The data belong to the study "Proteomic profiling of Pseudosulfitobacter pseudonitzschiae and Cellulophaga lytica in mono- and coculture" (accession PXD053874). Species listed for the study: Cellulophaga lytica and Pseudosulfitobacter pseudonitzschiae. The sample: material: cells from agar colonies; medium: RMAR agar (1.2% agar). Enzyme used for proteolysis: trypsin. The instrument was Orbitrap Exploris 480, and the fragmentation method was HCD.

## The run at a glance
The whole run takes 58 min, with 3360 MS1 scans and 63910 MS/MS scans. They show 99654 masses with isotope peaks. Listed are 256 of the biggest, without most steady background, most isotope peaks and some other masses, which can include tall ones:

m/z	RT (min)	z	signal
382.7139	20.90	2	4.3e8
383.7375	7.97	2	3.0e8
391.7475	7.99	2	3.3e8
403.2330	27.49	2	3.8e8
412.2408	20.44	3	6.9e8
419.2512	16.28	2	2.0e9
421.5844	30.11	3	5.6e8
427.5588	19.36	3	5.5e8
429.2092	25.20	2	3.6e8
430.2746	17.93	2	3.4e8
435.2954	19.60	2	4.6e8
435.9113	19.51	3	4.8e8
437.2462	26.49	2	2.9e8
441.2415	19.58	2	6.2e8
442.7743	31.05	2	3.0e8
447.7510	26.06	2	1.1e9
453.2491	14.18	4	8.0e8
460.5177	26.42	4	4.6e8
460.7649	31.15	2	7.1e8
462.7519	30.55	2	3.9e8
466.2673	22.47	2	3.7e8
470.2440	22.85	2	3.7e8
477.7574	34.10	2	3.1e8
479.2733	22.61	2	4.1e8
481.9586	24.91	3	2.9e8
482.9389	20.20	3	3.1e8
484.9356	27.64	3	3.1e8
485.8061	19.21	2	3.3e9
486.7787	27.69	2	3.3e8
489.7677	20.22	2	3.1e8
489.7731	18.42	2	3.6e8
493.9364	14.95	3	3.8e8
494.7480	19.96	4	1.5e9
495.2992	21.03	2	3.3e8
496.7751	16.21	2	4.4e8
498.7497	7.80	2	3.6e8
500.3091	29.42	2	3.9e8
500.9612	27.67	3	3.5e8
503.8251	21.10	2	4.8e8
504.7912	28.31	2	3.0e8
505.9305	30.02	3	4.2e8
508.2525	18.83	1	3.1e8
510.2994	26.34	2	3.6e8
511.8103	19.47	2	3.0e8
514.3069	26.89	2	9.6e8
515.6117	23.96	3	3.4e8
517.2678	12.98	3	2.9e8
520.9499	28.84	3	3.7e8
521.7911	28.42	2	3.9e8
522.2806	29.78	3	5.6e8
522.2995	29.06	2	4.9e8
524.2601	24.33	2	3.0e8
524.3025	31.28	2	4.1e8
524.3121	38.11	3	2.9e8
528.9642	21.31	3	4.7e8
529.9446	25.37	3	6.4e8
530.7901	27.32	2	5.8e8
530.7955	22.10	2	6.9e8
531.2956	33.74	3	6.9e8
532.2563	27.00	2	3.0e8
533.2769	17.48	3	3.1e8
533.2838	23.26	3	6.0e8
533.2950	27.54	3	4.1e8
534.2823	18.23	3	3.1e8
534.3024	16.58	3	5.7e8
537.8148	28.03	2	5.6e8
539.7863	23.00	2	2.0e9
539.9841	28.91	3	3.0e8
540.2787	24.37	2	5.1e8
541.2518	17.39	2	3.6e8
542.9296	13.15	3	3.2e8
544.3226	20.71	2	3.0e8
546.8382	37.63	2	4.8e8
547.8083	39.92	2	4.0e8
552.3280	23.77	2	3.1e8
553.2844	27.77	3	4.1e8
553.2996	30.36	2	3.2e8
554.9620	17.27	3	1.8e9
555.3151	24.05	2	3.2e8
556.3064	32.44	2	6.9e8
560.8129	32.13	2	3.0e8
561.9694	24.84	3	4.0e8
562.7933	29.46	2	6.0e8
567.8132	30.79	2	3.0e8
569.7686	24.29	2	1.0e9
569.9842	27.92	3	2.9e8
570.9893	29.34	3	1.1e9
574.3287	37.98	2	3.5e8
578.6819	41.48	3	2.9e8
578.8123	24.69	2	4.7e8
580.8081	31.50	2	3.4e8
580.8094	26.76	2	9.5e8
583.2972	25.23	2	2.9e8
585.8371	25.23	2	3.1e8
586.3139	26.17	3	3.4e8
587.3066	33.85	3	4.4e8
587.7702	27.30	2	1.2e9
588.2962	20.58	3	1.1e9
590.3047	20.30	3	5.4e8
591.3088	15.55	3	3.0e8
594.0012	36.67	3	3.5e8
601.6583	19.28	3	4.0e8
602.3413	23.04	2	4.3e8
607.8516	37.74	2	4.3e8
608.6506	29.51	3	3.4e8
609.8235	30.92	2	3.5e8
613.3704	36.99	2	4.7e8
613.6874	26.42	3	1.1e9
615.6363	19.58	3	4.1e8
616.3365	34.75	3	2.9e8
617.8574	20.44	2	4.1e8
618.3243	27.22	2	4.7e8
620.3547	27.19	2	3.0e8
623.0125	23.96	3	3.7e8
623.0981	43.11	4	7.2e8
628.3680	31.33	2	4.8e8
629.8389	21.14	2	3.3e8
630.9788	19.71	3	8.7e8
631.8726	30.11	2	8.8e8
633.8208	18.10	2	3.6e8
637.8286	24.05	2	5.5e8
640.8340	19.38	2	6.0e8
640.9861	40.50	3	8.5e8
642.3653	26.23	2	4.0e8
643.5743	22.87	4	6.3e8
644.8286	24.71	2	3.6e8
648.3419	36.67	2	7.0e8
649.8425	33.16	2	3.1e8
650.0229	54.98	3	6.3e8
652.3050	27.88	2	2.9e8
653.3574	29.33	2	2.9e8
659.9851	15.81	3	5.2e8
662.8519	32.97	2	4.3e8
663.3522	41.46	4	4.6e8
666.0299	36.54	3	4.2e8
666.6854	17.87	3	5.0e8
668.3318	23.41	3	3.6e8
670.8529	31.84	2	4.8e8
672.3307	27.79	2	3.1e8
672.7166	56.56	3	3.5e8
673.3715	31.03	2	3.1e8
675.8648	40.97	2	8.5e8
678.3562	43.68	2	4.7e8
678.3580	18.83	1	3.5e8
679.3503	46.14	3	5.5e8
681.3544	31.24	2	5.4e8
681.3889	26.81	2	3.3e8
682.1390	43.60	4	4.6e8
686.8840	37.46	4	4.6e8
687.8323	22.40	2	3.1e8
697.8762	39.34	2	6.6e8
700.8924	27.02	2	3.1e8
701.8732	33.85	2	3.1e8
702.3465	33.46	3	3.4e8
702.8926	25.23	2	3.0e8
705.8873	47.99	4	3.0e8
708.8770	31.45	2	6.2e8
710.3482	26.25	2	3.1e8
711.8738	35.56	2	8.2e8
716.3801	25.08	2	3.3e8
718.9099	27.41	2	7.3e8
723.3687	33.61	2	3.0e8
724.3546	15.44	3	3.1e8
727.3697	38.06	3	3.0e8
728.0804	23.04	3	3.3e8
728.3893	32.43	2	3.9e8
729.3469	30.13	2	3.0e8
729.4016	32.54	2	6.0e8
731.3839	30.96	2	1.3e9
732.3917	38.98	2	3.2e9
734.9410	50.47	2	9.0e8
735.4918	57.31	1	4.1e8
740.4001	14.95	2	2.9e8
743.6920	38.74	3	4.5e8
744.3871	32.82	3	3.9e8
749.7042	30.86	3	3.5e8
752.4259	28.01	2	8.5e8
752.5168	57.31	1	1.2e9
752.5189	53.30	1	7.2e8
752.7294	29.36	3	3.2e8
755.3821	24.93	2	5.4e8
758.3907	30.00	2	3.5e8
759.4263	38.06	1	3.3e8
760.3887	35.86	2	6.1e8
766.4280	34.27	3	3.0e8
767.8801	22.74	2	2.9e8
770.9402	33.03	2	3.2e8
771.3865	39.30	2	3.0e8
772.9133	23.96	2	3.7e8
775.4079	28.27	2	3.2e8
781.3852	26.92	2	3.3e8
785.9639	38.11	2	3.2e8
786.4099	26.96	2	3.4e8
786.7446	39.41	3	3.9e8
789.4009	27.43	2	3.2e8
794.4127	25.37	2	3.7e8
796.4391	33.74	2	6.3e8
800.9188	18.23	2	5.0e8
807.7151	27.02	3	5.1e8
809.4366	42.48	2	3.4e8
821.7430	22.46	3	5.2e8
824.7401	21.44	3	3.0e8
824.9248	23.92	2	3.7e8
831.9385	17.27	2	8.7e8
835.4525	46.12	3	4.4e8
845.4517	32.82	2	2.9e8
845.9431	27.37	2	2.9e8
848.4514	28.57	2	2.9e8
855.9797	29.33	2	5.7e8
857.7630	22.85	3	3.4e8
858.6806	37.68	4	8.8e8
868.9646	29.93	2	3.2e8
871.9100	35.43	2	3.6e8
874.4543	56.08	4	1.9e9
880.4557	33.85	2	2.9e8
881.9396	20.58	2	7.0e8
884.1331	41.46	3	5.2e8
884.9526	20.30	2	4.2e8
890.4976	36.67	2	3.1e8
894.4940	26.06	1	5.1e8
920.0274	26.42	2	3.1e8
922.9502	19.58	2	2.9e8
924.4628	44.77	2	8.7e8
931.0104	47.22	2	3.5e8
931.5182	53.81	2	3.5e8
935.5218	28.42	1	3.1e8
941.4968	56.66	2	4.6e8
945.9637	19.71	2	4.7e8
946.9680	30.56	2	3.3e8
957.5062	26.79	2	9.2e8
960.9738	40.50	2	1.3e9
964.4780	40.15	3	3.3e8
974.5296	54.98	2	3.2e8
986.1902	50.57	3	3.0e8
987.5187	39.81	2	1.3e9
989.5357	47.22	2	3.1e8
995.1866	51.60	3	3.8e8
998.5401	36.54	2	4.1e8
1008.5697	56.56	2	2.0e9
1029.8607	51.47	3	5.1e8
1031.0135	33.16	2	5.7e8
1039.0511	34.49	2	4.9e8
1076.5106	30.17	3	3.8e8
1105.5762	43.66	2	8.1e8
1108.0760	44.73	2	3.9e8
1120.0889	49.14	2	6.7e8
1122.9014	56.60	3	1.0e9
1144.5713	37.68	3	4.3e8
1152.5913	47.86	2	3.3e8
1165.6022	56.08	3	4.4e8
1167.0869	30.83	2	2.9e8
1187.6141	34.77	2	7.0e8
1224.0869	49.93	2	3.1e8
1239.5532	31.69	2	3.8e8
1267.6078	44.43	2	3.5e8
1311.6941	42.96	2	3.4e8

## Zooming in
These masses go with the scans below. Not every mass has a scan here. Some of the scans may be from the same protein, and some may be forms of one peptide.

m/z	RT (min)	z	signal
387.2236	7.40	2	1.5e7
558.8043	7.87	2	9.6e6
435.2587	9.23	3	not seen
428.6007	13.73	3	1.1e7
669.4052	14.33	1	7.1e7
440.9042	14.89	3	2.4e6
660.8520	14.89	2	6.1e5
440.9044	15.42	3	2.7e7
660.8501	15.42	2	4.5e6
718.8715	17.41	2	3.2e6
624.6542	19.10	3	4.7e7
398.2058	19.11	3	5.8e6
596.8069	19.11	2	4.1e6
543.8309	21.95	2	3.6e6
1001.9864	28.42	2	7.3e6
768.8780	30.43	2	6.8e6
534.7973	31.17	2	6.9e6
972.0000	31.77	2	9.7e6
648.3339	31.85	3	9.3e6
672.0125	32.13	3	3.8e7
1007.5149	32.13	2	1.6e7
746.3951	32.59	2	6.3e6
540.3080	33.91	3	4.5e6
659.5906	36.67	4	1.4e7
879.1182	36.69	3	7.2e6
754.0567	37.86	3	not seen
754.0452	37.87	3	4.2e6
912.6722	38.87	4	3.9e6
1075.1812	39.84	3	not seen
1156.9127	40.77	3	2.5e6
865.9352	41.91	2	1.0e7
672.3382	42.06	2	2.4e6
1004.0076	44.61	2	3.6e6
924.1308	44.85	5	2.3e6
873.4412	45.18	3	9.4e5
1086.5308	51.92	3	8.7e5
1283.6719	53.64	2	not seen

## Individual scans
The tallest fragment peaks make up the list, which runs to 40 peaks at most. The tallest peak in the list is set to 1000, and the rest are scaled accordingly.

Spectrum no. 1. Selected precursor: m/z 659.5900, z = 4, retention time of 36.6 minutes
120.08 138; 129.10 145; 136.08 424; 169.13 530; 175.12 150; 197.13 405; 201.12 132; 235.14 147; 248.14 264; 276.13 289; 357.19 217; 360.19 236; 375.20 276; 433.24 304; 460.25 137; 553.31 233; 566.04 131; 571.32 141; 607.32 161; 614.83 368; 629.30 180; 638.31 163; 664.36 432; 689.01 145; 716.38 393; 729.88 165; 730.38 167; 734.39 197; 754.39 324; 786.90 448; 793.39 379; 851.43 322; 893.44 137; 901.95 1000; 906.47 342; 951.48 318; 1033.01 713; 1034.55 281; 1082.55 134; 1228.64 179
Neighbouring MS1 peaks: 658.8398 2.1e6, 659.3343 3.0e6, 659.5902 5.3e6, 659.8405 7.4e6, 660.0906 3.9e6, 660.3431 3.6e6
Proposed peptide: QFVPVYVTENMVGHKLGEFSPTR - 0.99
Ion assignments:
901.95 → y16++
1033.01 → y18++
169.13 → internal VP-CO
786.90 → y14++
664.36 → y12++
136.08 → imm. Y
197.13 → internal VP
716.38 → b6-H2O
793.39 → y7
614.83 → y11++
906.47 → y8
754.39 → y20+++
851.43 → y15++
951.48 → y17++
276.13 → b2
1034.55 → y9
375.20 → b3
248.14 → a2
360.19 → internal PVY
553.31 → b5-H2O
357.19 → b3-H2O
734.39 → b6
1228.64 → y11
730.38 → y13++ 13C
729.88 → y13++
607.32 → y5
175.12 → y1
689.01 → y18+++
571.32 → b5
120.08 → imm. F
893.44 → y16-NH3++
460.25 → y4
1082.55 → y19++
201.12 → internal VT
566.04 → y20++++

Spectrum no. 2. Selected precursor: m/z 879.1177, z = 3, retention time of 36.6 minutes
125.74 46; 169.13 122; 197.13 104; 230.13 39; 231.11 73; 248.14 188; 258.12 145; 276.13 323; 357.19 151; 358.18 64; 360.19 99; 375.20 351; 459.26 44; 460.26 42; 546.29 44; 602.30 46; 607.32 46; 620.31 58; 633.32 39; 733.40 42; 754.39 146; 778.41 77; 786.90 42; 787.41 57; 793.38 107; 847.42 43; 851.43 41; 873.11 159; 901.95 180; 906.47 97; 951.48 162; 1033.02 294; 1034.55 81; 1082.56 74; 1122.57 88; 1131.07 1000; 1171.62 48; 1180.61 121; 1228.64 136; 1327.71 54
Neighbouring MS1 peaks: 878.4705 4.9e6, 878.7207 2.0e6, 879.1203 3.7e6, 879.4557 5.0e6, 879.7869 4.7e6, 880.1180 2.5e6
The same neutral mass as scan 1, in a different charge state and at about the same time. Shared peaks include that scan's y11, y14++, y15++, y16++, y17++, y18++, y19++ and y20+++.
Proposed peptide: QFVPVYVTENMVGHKLGEFSPTR - 0.99
Ion assignments:
1131.07 → y20++
375.20 → b3
276.13 → b2
1033.02 → y18++
248.14 → a2
901.95 → y16++
951.48 → y17++
873.11 → parent-H2O+++
357.19 → b3-H2O
754.39 → y20+++
258.12 → b2-H2O
1228.64 → y11
169.13 → internal VP-CO
1180.61 → y21++
793.38 → y7
197.13 → internal VP
360.19 → internal PVY
906.47 → y8
1122.57 → y20-NH3++
1082.56 → y19++
358.18 → b3-NH3
787.41 → y21+++
1327.71 → y12
1171.62 → y10
607.32 → y5
459.26 → internal VPVY
460.26 → y4
786.90 → y14++
851.43 → y15++

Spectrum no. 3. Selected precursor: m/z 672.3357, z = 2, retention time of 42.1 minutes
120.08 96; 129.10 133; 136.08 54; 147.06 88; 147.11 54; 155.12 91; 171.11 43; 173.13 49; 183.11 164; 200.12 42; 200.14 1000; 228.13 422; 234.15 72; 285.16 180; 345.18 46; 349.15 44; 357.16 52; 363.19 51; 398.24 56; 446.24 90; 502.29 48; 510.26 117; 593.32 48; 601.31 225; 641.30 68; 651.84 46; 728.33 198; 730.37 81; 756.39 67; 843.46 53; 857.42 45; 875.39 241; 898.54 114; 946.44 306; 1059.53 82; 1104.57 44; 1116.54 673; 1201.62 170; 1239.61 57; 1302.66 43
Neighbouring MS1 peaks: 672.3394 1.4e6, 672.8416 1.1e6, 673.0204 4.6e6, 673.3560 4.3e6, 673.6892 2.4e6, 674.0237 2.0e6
Proposed peptide: NIGLAFSMFESK - 0.99
Ion assignments:
200.14 → a2
1116.54 → y10
228.13 → b2
946.44 → y8
875.39 → y7
728.33 → y6
285.16 → b3
129.10 → y1-H2O
510.26 → y4
120.08 → imm. F
1059.53 → y9
234.15 → y2
641.30 → y5
398.24 → b4
147.11 → y1
363.19 → y3
345.18 → y3-H2O
171.11 → internal IG

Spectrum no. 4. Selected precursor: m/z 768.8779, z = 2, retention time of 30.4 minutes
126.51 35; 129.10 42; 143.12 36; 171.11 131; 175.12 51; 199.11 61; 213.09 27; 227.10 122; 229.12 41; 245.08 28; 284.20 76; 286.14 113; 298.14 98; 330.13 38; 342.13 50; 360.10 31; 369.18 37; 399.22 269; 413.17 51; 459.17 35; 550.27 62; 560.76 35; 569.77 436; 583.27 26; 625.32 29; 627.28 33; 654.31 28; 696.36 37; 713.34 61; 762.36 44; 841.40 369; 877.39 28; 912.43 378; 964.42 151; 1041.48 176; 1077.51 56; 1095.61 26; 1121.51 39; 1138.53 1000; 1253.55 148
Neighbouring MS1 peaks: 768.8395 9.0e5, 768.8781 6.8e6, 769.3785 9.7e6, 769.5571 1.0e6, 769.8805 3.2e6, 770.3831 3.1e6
Proposed peptide: LGLDPEAAGYNNFR - 0.99
Ion assignments:
1138.53 → y10
569.77 → y10++
912.43 → y8
841.40 → y7
399.22 → b4
1041.48 → y9
1253.55 → y11
171.11 → b2
227.10 → internal PE
286.14 → internal GLD
298.14 → internal PEA
284.20 → b3
550.27 → y4
199.11 → internal PE-CO
713.34 → y5
175.12 → y1
413.17 → internal DPEA
342.13 → internal DPE
229.12 → internal LD
1121.51 → y10-NH3
369.18 → internal PEAA
696.36 → b7
143.12 → a2
560.76 → y10-H2O++
627.28 → y11++
625.32 → b6
213.09 → internal DP

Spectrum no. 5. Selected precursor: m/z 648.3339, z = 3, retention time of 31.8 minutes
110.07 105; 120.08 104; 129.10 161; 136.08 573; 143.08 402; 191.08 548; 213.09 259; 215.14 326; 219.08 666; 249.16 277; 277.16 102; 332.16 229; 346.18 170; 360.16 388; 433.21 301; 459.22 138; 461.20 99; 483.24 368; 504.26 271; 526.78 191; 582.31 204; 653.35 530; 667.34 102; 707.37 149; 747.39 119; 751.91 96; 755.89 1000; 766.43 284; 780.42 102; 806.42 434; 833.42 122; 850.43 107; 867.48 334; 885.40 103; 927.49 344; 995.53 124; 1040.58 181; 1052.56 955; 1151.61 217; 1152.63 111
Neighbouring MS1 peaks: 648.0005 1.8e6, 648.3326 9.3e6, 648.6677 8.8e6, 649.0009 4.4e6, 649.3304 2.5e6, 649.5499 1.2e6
Proposed peptide: SMITPDFVGQTIAVHNGR - 0.99
Ion assignments:
755.89 → y14++
1052.56 → y10
219.08 → b2
191.08 → a2
653.35 → y6
806.42 → y15++
360.16 → internal PDF
483.24 → y4
867.48 → y8
215.14 → internal IT
433.21 → b4
766.43 → y7
213.09 → internal PD
332.16 → b3
1151.61 → y11
582.31 → y5
526.78 → y10++
346.18 → y3
707.37 → y13++
459.22 → internal PDFV
995.53 → y9
747.39 → y14-NH3++
110.07 → imm. H
120.08 → imm. F
461.20 → internal TPDF

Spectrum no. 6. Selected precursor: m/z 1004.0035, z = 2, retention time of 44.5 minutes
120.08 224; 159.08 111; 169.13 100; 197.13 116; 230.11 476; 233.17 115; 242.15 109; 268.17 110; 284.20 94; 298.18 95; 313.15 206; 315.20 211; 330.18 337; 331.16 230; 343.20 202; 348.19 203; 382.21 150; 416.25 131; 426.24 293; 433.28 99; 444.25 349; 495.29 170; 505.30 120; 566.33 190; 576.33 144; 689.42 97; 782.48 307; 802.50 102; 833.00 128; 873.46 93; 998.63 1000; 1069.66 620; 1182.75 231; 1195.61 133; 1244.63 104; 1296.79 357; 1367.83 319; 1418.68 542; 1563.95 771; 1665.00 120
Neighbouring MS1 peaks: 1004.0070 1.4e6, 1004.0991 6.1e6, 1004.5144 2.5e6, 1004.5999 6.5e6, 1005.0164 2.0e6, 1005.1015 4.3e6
Proposed peptide: no peptide assigned
A peptide near this m/z would explain some peaks: TGAITPVANLAPVLLAGTTVK/2 at m/z 1004.10, with b2 159.08, b3 230.11, b4 343.20, b5 444.25, y5 505.30, y6 576.33, y7 689.42, y8 802.50, y10 998.63, y11 1069.66, y12 1182.75, y13 1296.79, y14 1367.83, y16 1563.95, y17 1665.00

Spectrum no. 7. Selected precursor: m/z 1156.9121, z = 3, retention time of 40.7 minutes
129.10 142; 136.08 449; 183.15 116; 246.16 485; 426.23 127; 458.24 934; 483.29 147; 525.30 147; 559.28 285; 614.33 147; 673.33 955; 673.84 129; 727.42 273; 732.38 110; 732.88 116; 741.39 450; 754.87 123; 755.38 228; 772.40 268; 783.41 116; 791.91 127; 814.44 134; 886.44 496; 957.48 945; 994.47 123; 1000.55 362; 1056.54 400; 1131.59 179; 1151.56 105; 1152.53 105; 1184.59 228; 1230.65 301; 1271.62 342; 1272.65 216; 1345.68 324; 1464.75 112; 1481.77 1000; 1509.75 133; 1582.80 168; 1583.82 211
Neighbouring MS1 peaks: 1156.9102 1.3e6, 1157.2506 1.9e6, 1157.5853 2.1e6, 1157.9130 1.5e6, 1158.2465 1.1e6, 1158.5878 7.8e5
Proposed peptide: no peptide assigned

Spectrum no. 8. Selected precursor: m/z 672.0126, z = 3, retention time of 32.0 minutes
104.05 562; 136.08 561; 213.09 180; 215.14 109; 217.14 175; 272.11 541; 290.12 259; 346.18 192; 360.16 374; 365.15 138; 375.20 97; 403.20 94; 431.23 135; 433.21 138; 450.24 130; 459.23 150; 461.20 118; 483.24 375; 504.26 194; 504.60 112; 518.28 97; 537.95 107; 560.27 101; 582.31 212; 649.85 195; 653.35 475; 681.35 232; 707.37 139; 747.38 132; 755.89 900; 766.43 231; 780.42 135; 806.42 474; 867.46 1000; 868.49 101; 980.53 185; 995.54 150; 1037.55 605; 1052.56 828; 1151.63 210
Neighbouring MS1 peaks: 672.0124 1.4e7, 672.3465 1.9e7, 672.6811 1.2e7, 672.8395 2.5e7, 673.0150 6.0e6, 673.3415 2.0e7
Compared with scan 5, this peptide measures about 71.04 Da heavier. The peaks in common include scan 5's y6, y7, y9, y10, y11, y13++, y14++ and y15++. Moved by the same mass: that scan's b2 to 290.12 (b3 here), b3 to 403.20 (b4 here).
Proposed peptide: ASMITPDFVGQTIAVHNGR - 0.99
Ion assignments:
755.89 → y14++
1052.56 → y10
104.05 → imm. M
272.11 → b3-H2O
653.35 → y6
806.42 → y15++
483.24 → y4
360.16 → internal PDF
290.12 → b3
766.43 → y7
582.31 → y5
1151.63 → y11
649.85 → y12++
346.18 → y3
213.09 → internal PD
459.23 → internal PDFV
995.54 → y9
707.37 → y13++
433.21 → internal SMIT
747.38 → y14-NH3++
461.20 → internal TPDF
215.14 → internal IT
375.20 → y7-NH3++
403.20 → b4
Further peaks fit a co-eluting peptide: SGYGLSVYEELK/2 at m/z 672.84, with b4 365.15, y4 518.28, y5 681.35, y6 780.42, y8 980.53, y9 1037.55

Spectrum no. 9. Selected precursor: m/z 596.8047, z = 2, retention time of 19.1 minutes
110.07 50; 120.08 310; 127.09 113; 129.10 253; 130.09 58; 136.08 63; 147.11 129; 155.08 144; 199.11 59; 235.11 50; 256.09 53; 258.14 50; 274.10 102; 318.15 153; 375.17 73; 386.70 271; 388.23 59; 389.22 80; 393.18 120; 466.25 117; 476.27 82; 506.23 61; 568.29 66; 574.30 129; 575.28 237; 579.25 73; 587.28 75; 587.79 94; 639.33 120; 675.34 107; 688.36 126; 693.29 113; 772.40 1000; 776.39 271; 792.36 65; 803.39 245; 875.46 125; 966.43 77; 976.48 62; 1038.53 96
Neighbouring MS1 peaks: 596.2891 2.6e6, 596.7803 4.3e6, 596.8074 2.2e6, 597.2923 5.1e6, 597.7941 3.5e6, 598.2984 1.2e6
Proposed peptide: GPYVHYSLEK - 0.99
Ion assignments:
776.39 → y6
129.10 → y1-H2O
318.15 → b3
155.08 → b2
147.11 → y1
875.46 → y7
639.33 → y5
127.09 → a2
1038.53 → y8
476.27 → y4
568.29 → y9++
136.08 → imm. Y
130.09 → y1-NH3
110.07 → imm. H
258.14 → y2-H2O
Further peaks fit a co-eluting peptide: ESGFPTGEGVGR/2 at m/z 596.78, with b3 274.10, y4 388.23, y6 574.30, y7 675.34, y8 772.40, y10 976.48

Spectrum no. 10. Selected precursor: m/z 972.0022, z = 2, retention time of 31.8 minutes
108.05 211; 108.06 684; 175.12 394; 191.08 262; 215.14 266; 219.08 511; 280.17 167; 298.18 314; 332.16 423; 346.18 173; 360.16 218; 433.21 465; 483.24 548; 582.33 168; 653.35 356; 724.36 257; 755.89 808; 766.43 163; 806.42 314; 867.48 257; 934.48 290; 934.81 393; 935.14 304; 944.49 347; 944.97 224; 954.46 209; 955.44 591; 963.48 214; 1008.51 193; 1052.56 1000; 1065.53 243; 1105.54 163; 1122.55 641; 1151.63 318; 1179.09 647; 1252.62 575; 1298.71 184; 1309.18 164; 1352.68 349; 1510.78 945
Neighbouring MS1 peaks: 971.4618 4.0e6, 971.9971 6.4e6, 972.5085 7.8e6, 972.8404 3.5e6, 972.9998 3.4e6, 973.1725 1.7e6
The same neutral mass as scan 5, in a different charge state and at about the same time. The peaks in common include scan 5's y4, y6, y7, y8, y10, y11, y14++ and y15++.
Proposed peptide: SMITPDFVGQTIAVHNGR - 0.90
Ion assignments:
1052.56 → y10
1510.78 → y14
755.89 → y14++
483.24 → y4
219.08 → b2
433.21 → b4
332.16 → b3
175.12 → y1
653.35 → y6
1151.63 → y11
806.42 → y15++
215.14 → internal IT
191.08 → a2
867.48 → y8
360.16 → internal PDF
963.48 → parent-NH3++
1298.71 → y12
346.18 → y3
766.43 → y7

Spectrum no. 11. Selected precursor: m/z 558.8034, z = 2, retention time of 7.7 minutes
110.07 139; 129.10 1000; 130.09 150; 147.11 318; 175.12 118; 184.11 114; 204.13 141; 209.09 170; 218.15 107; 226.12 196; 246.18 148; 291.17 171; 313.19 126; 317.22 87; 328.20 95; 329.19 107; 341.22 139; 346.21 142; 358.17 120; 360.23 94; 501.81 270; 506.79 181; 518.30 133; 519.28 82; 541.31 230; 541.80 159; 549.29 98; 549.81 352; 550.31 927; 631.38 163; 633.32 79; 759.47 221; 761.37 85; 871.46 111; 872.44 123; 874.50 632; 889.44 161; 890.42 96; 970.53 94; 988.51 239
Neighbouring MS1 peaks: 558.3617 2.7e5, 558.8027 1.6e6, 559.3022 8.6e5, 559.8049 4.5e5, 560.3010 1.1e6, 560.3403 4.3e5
Proposed peptide: KVQQNVESGK - 0.99
Ion assignments:
129.10 → y1-H2O
147.11 → y1
988.51 → y9
291.17 → y3
889.44 → y8
130.09 → y1-NH3
204.13 → y2
761.37 → y7
519.28 → y5
633.32 → y6

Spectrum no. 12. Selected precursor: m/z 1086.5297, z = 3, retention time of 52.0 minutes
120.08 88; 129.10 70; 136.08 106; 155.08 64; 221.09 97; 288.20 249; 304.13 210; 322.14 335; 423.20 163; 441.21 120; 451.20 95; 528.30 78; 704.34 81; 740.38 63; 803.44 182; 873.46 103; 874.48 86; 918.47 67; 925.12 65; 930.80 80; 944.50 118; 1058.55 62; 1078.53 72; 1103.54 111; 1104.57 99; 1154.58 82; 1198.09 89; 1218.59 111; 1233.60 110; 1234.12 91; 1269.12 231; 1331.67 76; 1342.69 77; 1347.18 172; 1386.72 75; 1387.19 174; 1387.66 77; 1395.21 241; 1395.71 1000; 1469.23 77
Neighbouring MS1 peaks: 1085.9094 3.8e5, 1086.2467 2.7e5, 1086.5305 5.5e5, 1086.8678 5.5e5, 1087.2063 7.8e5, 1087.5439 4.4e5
Proposed peptide: YGTFPGVAASWAINKESFLDNADWLTDLR - 0.90
Ion assignments:
322.14 → b3
288.20 → y2
1395.21 → y25++
304.13 → b3-H2O
803.44 → y6
1103.54 → y9
1218.59 → y10
136.08 → imm. Y
221.09 → b2
451.20 → b4-H2O
120.08 → imm. F
704.34 → b7-H2O
1331.67 → y11
918.47 → y7

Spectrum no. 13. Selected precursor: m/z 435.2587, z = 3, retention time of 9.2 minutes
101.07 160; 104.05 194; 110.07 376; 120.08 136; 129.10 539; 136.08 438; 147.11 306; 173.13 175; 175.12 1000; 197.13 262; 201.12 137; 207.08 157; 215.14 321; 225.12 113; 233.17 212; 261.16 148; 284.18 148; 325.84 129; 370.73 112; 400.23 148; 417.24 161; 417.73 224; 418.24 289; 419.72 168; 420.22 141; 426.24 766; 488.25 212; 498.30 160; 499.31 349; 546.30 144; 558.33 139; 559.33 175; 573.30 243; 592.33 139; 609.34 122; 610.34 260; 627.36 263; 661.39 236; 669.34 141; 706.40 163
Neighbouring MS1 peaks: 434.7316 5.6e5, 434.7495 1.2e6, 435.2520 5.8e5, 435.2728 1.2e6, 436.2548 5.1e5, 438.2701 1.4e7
Proposed peptide: KKGEVTGSVSAIK - 0.50
Ion assignments:
129.10 → b2++
147.11 → y1
661.39 → y7
201.12 → y4-NH3++

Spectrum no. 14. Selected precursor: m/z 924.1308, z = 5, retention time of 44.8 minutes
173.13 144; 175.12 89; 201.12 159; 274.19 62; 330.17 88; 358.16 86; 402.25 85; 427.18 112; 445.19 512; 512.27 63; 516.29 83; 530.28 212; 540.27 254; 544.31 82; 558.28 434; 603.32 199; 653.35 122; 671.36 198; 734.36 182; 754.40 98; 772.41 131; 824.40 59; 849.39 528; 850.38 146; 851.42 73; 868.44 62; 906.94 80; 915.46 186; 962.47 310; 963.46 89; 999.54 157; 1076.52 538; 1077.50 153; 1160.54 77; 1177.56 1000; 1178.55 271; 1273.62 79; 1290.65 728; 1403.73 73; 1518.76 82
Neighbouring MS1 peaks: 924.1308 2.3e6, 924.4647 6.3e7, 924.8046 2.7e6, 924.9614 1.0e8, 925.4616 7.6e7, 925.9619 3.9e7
Proposed peptide: no confident match

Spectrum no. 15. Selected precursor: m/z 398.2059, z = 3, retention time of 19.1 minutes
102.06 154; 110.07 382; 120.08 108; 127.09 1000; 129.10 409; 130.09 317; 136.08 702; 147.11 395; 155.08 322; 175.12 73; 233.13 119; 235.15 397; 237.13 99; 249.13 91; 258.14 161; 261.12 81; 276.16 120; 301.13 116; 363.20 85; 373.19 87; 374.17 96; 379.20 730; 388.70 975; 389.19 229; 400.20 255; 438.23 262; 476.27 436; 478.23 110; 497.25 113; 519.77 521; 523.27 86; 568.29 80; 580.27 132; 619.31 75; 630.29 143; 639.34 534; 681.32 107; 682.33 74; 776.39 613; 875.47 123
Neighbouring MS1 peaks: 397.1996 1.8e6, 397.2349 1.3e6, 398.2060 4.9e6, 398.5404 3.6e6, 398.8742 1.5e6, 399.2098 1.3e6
The same neutral mass as scan 9, at another charge and at about the same time. Recurring here: that scan's b2, y1, y4, y5, y6, y7 and y9++.
Proposed peptide: GPYVHYSLEK - 0.99
Ion assignments:
127.09 → a2
388.70 → y6++
379.20 → y9+++
136.08 → imm. Y
776.39 → y6
639.34 → y5
519.77 → y8++
476.27 → y4
129.10 → y1-H2O
147.11 → y1
110.07 → imm. H
155.08 → b2
130.09 → y1-NH3
438.23 → y7++
400.20 → internal YVH
258.14 → y2-H2O
102.06 → imm. E
875.47 → y7
276.16 → y2
233.13 → internal PY-CO
301.13 → internal HY
497.25 → internal PYVH
237.13 → internal VH
261.12 → internal PY
568.29 → y9++

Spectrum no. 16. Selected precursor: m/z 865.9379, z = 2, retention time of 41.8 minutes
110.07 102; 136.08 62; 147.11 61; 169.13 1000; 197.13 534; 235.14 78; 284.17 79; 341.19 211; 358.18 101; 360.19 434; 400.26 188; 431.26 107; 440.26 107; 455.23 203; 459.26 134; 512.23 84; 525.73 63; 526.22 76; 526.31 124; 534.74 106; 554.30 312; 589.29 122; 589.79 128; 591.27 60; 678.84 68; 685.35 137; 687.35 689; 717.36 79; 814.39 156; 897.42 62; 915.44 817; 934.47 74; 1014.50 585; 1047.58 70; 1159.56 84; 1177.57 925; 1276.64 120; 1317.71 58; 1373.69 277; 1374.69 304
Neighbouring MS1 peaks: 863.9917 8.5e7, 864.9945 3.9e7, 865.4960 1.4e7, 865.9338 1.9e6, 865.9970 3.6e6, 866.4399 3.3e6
Proposed peptide: [-17.0265]-QFVPVYVTENMVGHK - 0.99
Ion assignments:
169.13 → internal VP-CO
1177.57 → y10
915.44 → y8
687.35 → y12++
1014.50 → y9
197.13 → internal VP
360.19 → internal PVY
554.30 → b5
1374.69 → y12 13C
1373.69 → y12
341.19 → y3
455.23 → b4
814.39 → y7
685.35 → y6
459.26 → internal VPVY
589.79 → y10++ 13C
589.29 → y10++
1276.64 → y11
440.26 → y4
110.07 → imm. H
358.18 → b3
1159.56 → y10-H2O
284.17 → y2
717.36 → b6
897.42 → y8-H2O
136.08 → imm. Y
147.11 → y1

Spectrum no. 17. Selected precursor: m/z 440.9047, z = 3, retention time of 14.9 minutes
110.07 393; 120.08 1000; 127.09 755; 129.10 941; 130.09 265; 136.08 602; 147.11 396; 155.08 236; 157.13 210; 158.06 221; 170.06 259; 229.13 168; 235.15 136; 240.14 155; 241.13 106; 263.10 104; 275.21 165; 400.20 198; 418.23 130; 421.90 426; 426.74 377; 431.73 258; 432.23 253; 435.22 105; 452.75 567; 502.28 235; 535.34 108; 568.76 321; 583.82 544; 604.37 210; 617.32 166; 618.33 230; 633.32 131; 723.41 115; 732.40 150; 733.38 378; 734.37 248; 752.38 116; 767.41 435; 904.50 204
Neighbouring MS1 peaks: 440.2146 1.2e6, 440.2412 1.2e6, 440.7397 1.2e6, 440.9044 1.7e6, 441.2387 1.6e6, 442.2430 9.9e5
Compared with scan 15, the neutral mass is about 128.10 Da heavier. The peaks in common include that scan's b2 and y1. Shifted by that mass, divided by the ion's charge: that scan's y4 to 604.37 (y5 here), y6 to 904.50 (y7 here), y6++ to 452.75 (y7++ here), y7++ to 502.28 (y8++ here), y8++ to 583.82 (y9++ here).
Proposed peptide: GPYVHYSLEKK - 0.99
Ion assignments:
129.10 → y1-H2O
127.09 → a2
136.08 → imm. Y
452.75 → y7++
583.82 → y9++
421.90 → y10+++
147.11 → y1
110.07 → imm. H
130.09 → y1-NH3
155.08 → b2
502.28 → y8++
604.37 → y5
904.50 → y7
400.20 → internal YVH
275.21 → y2
435.22 → parent-NH3+++

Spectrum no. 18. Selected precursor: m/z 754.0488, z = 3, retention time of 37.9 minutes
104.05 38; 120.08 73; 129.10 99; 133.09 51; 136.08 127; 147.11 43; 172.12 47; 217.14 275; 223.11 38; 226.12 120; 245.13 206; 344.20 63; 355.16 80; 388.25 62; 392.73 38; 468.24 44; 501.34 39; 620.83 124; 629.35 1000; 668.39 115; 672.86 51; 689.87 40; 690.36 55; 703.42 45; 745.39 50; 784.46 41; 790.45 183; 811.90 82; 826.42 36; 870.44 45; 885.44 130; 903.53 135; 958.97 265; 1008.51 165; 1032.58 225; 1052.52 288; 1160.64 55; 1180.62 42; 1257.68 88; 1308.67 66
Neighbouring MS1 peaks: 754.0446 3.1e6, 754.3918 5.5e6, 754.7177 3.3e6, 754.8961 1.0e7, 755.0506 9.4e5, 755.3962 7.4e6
Proposed peptide: MLVFFDQAGAKPEYVFNQR - 0.99
Ion assignments:
1052.52 → y8
217.14 → a2
958.97 → y16++
245.13 → b2
1008.51 → y17++
885.44 → y15++
136.08 → imm. Y
811.90 → y14++
120.08 → imm. F
1308.67 → y11
344.20 → b3
690.36 → y12++
1180.62 → y9
104.05 → imm. M
826.42 → y6

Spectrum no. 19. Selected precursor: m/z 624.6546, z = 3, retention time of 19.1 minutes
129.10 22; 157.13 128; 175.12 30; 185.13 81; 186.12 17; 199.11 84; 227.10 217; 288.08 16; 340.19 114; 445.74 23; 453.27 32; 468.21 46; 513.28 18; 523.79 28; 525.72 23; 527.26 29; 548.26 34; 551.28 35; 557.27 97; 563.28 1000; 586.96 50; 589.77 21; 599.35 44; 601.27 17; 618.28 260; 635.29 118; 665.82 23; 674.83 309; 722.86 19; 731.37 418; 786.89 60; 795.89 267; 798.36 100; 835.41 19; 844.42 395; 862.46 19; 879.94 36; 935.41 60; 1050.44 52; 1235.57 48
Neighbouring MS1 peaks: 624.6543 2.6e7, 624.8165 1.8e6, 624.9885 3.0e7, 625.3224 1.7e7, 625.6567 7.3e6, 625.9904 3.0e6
Proposed peptide: unassigned

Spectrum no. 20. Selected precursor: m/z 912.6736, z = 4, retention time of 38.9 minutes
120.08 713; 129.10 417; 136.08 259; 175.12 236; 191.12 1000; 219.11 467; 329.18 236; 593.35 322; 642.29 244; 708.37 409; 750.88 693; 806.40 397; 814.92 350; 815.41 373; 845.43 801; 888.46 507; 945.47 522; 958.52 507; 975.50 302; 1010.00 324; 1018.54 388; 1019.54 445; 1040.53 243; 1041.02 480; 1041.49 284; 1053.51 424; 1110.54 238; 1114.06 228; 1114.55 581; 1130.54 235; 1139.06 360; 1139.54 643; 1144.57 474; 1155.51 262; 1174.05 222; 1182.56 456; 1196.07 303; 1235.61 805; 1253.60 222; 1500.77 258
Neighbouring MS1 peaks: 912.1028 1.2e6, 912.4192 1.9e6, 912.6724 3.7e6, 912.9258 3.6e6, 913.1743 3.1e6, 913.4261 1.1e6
Proposed peptide: AFGQSDKYSGNQSGNSENFQGADLWLHDASFLR selected as M+1 - 0.98
Ion assignments:
191.12 → a2
845.43 → y7
120.08 → imm. F
750.88 → y13++
945.47 → y16++
888.46 → y15++
958.52 → y8
1144.57 → y9
219.11 → b2
1182.56 → y21++
1053.51 → y18++
708.37 → y6
806.40 → y14-NH3++
814.92 → y14++
1010.00 → y17++
593.35 → y5
1155.51 → b11
136.08 → imm. Y
1500.77 → y13
642.29 → b12++
1110.54 → y19++
175.12 → y1
1130.54 → y20-NH3++
1174.05 → y21-NH3++

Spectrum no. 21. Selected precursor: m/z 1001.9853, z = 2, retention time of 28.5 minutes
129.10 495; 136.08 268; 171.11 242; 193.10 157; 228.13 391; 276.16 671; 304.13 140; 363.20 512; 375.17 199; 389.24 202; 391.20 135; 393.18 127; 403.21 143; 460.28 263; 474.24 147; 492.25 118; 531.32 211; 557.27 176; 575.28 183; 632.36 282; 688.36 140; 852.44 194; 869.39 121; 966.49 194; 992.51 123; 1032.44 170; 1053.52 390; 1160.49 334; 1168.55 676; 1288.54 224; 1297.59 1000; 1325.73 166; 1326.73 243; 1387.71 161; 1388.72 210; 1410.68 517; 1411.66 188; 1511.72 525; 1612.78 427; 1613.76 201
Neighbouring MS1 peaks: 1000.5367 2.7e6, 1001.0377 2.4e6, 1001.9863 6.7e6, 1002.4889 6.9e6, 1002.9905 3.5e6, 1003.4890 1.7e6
Proposed peptide: VAGYTTLEDSNGYTAAIKE - 0.99
Ion assignments:
1297.59 → y12
1168.55 → y11
276.16 → y2
1511.72 → y14
1410.68 → y13
363.20 → a4
1612.78 → y15
228.13 → b3
1053.52 → y10
632.36 → y6
136.08 → imm. Y
460.28 → y4
171.11 → b2
531.32 → y5
389.24 → y3
852.44 → y8
966.49 → y9
575.28 → b6-H2O
474.24 → b5-H2O
688.36 → b7-H2O
391.20 → b4
393.18 → internal AGYT
492.25 → b5

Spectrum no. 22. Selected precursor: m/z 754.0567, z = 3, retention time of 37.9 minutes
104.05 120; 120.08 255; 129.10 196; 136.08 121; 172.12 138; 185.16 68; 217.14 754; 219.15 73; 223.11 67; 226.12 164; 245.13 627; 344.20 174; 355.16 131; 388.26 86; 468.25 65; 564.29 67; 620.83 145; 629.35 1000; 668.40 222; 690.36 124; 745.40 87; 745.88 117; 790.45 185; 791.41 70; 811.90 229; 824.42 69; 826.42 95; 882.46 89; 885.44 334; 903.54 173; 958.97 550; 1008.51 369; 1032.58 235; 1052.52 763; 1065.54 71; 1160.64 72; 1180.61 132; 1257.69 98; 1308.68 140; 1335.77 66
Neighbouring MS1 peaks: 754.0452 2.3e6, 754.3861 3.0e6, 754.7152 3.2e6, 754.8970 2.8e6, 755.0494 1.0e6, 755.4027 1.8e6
The same precursor as scan 18 and at about the same time. Recurring here: that scan's y8, y9, y11, y12++, y14++, y15++, y16++ and y17++.
Proposed peptide: MLVFFDQAGAKPEYVFNQR - 0.90
Ion assignments:
1052.52 → y8
217.14 → a2
245.13 → b2
958.97 → y16++
1008.51 → y17++
885.44 → y15++
120.08 → imm. F
811.90 → y14++
344.20 → b3
1308.68 → y11
1180.61 → y9
690.36 → y12++
136.08 → imm. Y
104.05 → imm. M
745.88 → y13-NH3++
826.42 → y6
564.29 → y4

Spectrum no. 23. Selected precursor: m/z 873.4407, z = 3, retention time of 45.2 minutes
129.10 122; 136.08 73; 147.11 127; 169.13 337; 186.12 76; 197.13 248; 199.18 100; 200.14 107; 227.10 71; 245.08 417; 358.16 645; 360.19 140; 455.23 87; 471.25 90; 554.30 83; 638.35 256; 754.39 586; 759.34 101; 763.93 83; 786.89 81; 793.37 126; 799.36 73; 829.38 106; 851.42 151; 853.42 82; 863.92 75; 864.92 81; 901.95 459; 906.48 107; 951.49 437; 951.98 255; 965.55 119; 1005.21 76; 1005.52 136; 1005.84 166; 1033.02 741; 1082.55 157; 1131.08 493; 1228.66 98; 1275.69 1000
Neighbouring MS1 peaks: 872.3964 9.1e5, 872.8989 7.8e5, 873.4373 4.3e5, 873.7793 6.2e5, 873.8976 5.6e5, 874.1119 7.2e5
Compared with scan 1, this peptide measures about 17.03 Da lighter. Shared peaks include that scan's y11, y14++, y15++, y16++, y17++, y18++, y19++ and y20+++. Moved by the same mass: that scan's b5 to 554.30.
Proposed peptide: [-17.0265]-QFVPVYVTENMVGHKLGEFSPTR - 0.90
Ion assignments:
1033.02 → y18++
754.39 → y20+++
1131.08 → y20++
901.95 → y16++
951.49 → y17++
1082.55 → y19++
851.42 → y15++
360.19 → internal PVY
793.37 → y7
906.48 → y8
1228.66 → y11
455.23 → b4
554.30 → b5
786.89 → y14++
136.08 → imm. Y

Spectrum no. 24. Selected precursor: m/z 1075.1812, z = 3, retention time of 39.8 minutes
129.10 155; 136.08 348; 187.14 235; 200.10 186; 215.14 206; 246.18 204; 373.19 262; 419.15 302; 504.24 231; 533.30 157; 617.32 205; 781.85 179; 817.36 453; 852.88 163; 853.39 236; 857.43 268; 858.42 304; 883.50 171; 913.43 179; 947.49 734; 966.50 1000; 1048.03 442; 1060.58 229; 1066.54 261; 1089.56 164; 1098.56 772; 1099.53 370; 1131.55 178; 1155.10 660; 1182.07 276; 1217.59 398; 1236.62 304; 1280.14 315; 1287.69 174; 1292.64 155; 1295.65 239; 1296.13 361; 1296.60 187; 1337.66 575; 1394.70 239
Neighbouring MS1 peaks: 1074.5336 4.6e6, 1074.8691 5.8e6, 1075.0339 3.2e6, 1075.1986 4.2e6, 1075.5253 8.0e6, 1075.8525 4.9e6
Proposed peptide: EGYSIDSYITYPTAGIFRDQAQVDATDVK - 0.90
Ion assignments:
966.50 → y18++
1098.56 → y20++
1155.10 → y21++
1337.66 → y24++
1048.03 → y19++
136.08 → imm. Y
1280.14 → y23++
858.42 → y8-NH3
1236.62 → y22++
419.15 → b4-H2O
857.43 → y8-H2O
187.14 → internal IT-CO
215.14 → internal IT
246.18 → y2
200.10 → internal QA
1089.56 → y20-H2O++
533.30 → y5
129.10 → y1-H2O

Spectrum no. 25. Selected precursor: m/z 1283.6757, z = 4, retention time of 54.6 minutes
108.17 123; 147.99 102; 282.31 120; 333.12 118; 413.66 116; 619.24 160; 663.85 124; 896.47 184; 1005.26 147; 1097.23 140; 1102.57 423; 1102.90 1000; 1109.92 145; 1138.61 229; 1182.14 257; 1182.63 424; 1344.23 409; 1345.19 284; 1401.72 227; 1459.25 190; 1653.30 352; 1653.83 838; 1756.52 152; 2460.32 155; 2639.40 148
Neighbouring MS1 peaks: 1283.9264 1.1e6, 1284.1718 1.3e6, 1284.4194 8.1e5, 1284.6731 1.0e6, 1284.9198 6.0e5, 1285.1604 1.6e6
Proposed peptide: no peptide assigned

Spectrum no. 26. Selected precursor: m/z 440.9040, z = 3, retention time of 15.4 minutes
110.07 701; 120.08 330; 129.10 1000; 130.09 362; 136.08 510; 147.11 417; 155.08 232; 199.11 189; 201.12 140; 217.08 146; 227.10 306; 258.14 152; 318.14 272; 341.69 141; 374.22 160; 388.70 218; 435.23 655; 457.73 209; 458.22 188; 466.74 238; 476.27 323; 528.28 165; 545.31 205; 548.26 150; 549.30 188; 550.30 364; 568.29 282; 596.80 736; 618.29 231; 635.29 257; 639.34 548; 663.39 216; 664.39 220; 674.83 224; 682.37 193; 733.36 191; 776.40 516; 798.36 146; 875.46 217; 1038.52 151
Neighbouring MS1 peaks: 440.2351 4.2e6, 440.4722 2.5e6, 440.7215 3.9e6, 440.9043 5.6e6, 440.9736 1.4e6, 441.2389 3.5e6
Relative to scan 15, the neutral mass is about 128.09 Da heavier. Shared peaks include that scan's y1, y4, y5, y6, y6++, y7 and y9++.
Proposed peptide: KGPYVHYSLEK - 0.99
Ion assignments:
129.10 → y1-H2O
596.80 → y10++
110.07 → imm. H
435.23 → parent-NH3+++
639.34 → y5
776.40 → y6
136.08 → imm. Y
147.11 → y1
130.09 → y1-NH3
476.27 → y4
568.29 → y9++
318.14 → internal GPY
466.74 → b8++
155.08 → internal GP
388.70 → y6++
875.46 → y7
457.73 → b8-H2O++
545.31 → b5
682.37 → b6
458.22 → b8-NH3++
528.28 → b5-NH3
258.14 → y2-H2O
1038.52 → y8
341.69 → b6++
201.12 → internal SL

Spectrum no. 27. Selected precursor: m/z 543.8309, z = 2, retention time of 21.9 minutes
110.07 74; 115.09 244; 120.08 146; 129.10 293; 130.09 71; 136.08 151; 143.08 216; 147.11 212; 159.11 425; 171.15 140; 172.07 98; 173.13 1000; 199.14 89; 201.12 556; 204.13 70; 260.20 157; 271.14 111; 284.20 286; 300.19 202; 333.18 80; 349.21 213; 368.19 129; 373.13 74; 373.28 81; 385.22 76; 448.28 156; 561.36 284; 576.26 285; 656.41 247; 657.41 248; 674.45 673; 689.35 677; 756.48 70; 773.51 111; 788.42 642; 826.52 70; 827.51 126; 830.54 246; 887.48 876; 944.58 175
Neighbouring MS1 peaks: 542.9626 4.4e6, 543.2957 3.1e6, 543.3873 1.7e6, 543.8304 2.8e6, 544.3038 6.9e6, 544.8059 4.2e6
Proposed peptide: AANGVILVTTK - 0.99
Ion assignments:
674.45 → y6
129.10 → y1-H2O
561.36 → y5
830.54 → y8
115.09 → a2
143.08 → b2
349.21 → y3
147.11 → y1
944.58 → y9
448.28 → y4
271.14 → internal NGV
773.51 → y7
130.09 → y1-NH3
756.48 → y7-NH3
Further peaks fit a co-eluting peptide: SIVVLNEEGK/2 at m/z 544.30, with b2 201.12, y2 204.13, b3 300.19, y3 333.18, y5 576.26, y6 689.35, y7 788.42, y8 887.48

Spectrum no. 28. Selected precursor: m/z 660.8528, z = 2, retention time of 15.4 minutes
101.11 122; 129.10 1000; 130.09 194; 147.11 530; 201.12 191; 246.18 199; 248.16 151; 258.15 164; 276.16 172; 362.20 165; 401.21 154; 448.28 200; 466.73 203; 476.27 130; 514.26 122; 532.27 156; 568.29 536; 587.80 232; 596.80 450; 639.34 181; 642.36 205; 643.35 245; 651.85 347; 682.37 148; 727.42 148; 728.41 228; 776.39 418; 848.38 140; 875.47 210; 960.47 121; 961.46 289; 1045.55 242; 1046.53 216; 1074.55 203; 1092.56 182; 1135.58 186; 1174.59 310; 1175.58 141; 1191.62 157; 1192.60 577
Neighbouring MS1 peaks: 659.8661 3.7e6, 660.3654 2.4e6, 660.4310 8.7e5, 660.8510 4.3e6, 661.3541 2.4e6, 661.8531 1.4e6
Same neutral mass as scan 26, in a different charge state and at about the same time. Recurring here: scan 26's b8++, y1, y4, y5, y6, y7, y9++ and y10++.
Proposed peptide: KGPYVHYSLEK - 0.99
Ion assignments:
129.10 → y1-H2O
1192.60 → y10
568.29 → y9++
147.11 → y1
596.80 → y10++
776.39 → y6
651.85 → parent-H2O++
1174.59 → b10
1045.55 → b9
587.80 → b10++
875.47 → y7
466.73 → b8++
130.09 → y1-NH3
201.12 → internal SL
1135.58 → y9
639.34 → y5
276.16 → y2
258.15 → y2-H2O
682.37 → b6
1175.58 → y10-NH3
476.27 → y4
101.11 → a1

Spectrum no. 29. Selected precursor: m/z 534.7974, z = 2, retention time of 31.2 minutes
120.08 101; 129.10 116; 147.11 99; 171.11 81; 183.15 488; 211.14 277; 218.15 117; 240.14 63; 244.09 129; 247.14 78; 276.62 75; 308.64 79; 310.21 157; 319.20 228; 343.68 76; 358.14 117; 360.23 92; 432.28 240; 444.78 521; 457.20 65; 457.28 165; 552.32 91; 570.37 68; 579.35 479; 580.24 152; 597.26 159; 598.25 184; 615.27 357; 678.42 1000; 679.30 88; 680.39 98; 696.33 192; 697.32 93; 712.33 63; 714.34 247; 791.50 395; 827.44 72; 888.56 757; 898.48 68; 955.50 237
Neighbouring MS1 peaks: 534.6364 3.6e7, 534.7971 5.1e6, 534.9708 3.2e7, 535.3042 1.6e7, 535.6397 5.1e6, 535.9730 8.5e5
Proposed peptide: IGAFQYLTR - 0.90
Ion assignments:
955.50 → y8
120.08 → imm. F
552.32 → y4
171.11 → b2
827.44 → y6
898.48 → y7
Further peaks fit a co-eluting peptide: EKNENVPIVFLTAK/3 at m/z 534.64, with y1 147.11, y2 218.15, y3 319.20, y4 432.28, y5 579.35, b5 615.27, y6 678.42, b6 714.34, y7 791.50, y8 888.56

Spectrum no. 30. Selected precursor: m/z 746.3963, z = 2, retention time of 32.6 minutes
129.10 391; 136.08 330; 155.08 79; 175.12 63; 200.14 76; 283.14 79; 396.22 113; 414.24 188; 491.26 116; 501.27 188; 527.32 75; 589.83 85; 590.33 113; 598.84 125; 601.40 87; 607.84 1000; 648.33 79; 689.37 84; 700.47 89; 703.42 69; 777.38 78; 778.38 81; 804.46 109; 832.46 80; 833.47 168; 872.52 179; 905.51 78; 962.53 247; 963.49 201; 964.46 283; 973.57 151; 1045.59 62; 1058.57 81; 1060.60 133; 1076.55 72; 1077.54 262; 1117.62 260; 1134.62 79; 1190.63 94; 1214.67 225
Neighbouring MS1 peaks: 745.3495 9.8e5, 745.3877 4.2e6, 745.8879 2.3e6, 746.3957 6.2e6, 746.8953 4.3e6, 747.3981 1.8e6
Proposed peptide: GGYPGSTGDVSLLIR - 0.99
Ion assignments:
607.84 → y12++
136.08 → imm. Y
1117.62 → y11
1214.67 → y12
872.52 → y8
973.57 → y9
1060.60 → y10
598.84 → y12-H2O++
700.47 → y6
601.40 → y5
689.37 → y13++
155.08 → internal PG
175.12 → y1
Further peaks fit a co-eluting peptide: GDKLLWEFPAGEK/2 at m/z 745.39, with b4 414.24, y5 501.27, b5 527.32, y6 648.33, y7 777.38, y9 1076.55

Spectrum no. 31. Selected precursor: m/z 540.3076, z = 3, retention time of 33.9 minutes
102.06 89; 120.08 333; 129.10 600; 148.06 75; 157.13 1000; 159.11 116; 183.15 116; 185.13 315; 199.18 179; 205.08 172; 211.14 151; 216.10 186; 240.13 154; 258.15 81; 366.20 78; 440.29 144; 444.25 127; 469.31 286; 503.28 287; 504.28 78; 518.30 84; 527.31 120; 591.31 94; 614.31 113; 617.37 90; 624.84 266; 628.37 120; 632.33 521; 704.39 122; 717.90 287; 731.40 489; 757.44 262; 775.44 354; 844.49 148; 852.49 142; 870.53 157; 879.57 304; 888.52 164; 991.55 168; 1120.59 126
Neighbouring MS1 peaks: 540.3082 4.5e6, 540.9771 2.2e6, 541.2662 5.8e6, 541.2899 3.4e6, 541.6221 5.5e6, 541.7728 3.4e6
Proposed peptide: not identified

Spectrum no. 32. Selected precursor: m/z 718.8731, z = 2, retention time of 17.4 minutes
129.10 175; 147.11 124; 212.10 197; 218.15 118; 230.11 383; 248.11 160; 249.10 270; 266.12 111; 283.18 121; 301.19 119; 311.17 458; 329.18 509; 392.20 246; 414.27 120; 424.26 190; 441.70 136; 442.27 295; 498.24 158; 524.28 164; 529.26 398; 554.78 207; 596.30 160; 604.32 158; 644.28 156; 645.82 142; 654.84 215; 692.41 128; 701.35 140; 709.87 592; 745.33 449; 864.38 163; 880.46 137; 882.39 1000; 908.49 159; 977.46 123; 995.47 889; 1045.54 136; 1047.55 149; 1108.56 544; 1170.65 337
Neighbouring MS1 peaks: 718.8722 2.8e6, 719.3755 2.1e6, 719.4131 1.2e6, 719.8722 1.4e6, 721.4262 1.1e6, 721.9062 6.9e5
Proposed peptide: IFEPQKAPYESK - 0.45
Ion assignments:
709.87 → parent-H2O++
129.10 → y1-H2O
524.28 → y9++
1047.55 → y9
645.82 → b11++
147.11 → y1

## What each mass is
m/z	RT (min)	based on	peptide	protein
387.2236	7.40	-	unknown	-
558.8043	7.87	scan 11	KVQQNVESGK	rpsS
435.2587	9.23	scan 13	KKGEVTGSVSAIK (uncertain)	TonB-dependent receptor plug (F0RBY3), if the peptide is right
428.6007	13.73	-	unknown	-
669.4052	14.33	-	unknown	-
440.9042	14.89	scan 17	GPYVHYSLEKK	rpsS
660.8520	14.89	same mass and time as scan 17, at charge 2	GPYVHYSLEKK	rpsS
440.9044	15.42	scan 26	KGPYVHYSLEK	rpsS
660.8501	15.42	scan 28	KGPYVHYSLEK	rpsS
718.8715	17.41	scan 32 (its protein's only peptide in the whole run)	IFEPQKAPYESK (only a guess)	Dipeptidase E (F0RAQ0), if the peptide is right (rests on one peptide)
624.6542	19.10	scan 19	unknown	-
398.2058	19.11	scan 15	GPYVHYSLEK	rpsS
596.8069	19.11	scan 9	GPYVHYSLEK	rpsS
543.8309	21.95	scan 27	AANGVILVTTK	TonB-dependent receptor plug (F0RBY3)
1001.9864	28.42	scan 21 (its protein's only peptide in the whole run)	VAGYTTLEDSNGYTAAIKE	Lipocalin-like domain-containing protein (F0RCD7) (rests on one peptide)
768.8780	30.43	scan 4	LGLDPEAAGYNNFR	TonB-dependent receptor plug (F0RBY3)
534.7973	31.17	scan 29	IGAFQYLTR	TonB-dependent receptor plug (F0RBY3)
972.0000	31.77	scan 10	SMITPDFVGQTIAVHNGR	rpsS
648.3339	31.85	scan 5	SMITPDFVGQTIAVHNGR	rpsS
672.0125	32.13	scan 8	ASMITPDFVGQTIAVHNGR	rpsS
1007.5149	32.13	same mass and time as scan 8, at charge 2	ASMITPDFVGQTIAVHNGR	rpsS
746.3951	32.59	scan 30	GGYPGSTGDVSLLIR	TonB-dependent receptor plug (F0RBY3)
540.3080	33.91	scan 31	unknown	-
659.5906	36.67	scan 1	QFVPVYVTENMVGHKLGEFSPTR	rpsS
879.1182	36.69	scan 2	QFVPVYVTENMVGHKLGEFSPTR	rpsS
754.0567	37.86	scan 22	MLVFFDQAGAKPEYVFNQR	TonB-dependent receptor plug (F0RBY3)
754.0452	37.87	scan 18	MLVFFDQAGAKPEYVFNQR	TonB-dependent receptor plug (F0RBY3)
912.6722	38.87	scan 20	AFGQSDKYSGNQSGNSENFQGADLWLHDASFLR selected as M+1	TonB-dependent receptor plug (F0RBY3)
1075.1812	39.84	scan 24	EGYSIDSYITYPTAGIFRDQAQVDATDVK	TonB-dependent receptor plug (F0RBY3)
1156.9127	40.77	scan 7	unknown	-
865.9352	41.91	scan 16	[-17.0265]-QFVPVYVTENMVGHK	rpsS
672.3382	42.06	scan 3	NIGLAFSMFESK	TonB-dependent receptor plug (F0RBY3)
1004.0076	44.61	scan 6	unknown	-
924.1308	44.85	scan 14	unknown	-
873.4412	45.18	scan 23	[-17.0265]-QFVPVYVTENMVGHKLGEFSPTR	rpsS
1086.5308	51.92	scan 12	YGTFPGVAASWAINKESFLDNADWLTDLR	TonB-dependent receptor plug (F0RBY3)
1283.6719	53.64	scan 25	unknown	-

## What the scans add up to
- Scans 1, 2, 5, 8, 9, 10, 11, 15, 16, 17, 23, 26 and 28: 8 peptides of Small ribosomal subunit protein uS19 (rpsS, F0REZ6). These scans cover residues 7-27 and 37-78 of its 92 residues.
- Scans 3, 4, 12, 18, 20, 22, 24, 27, 29 and 30: 9 peptides of TonB-dependent receptor plug (Celly_1794, F0RBY3). These scans cover residues 179-193, 241-251, 636-664, 677-685, 731-742, 831-859, 922-940, 953-985 and 1024-1037 of its 1055 residues. Scan 13 may belong here too.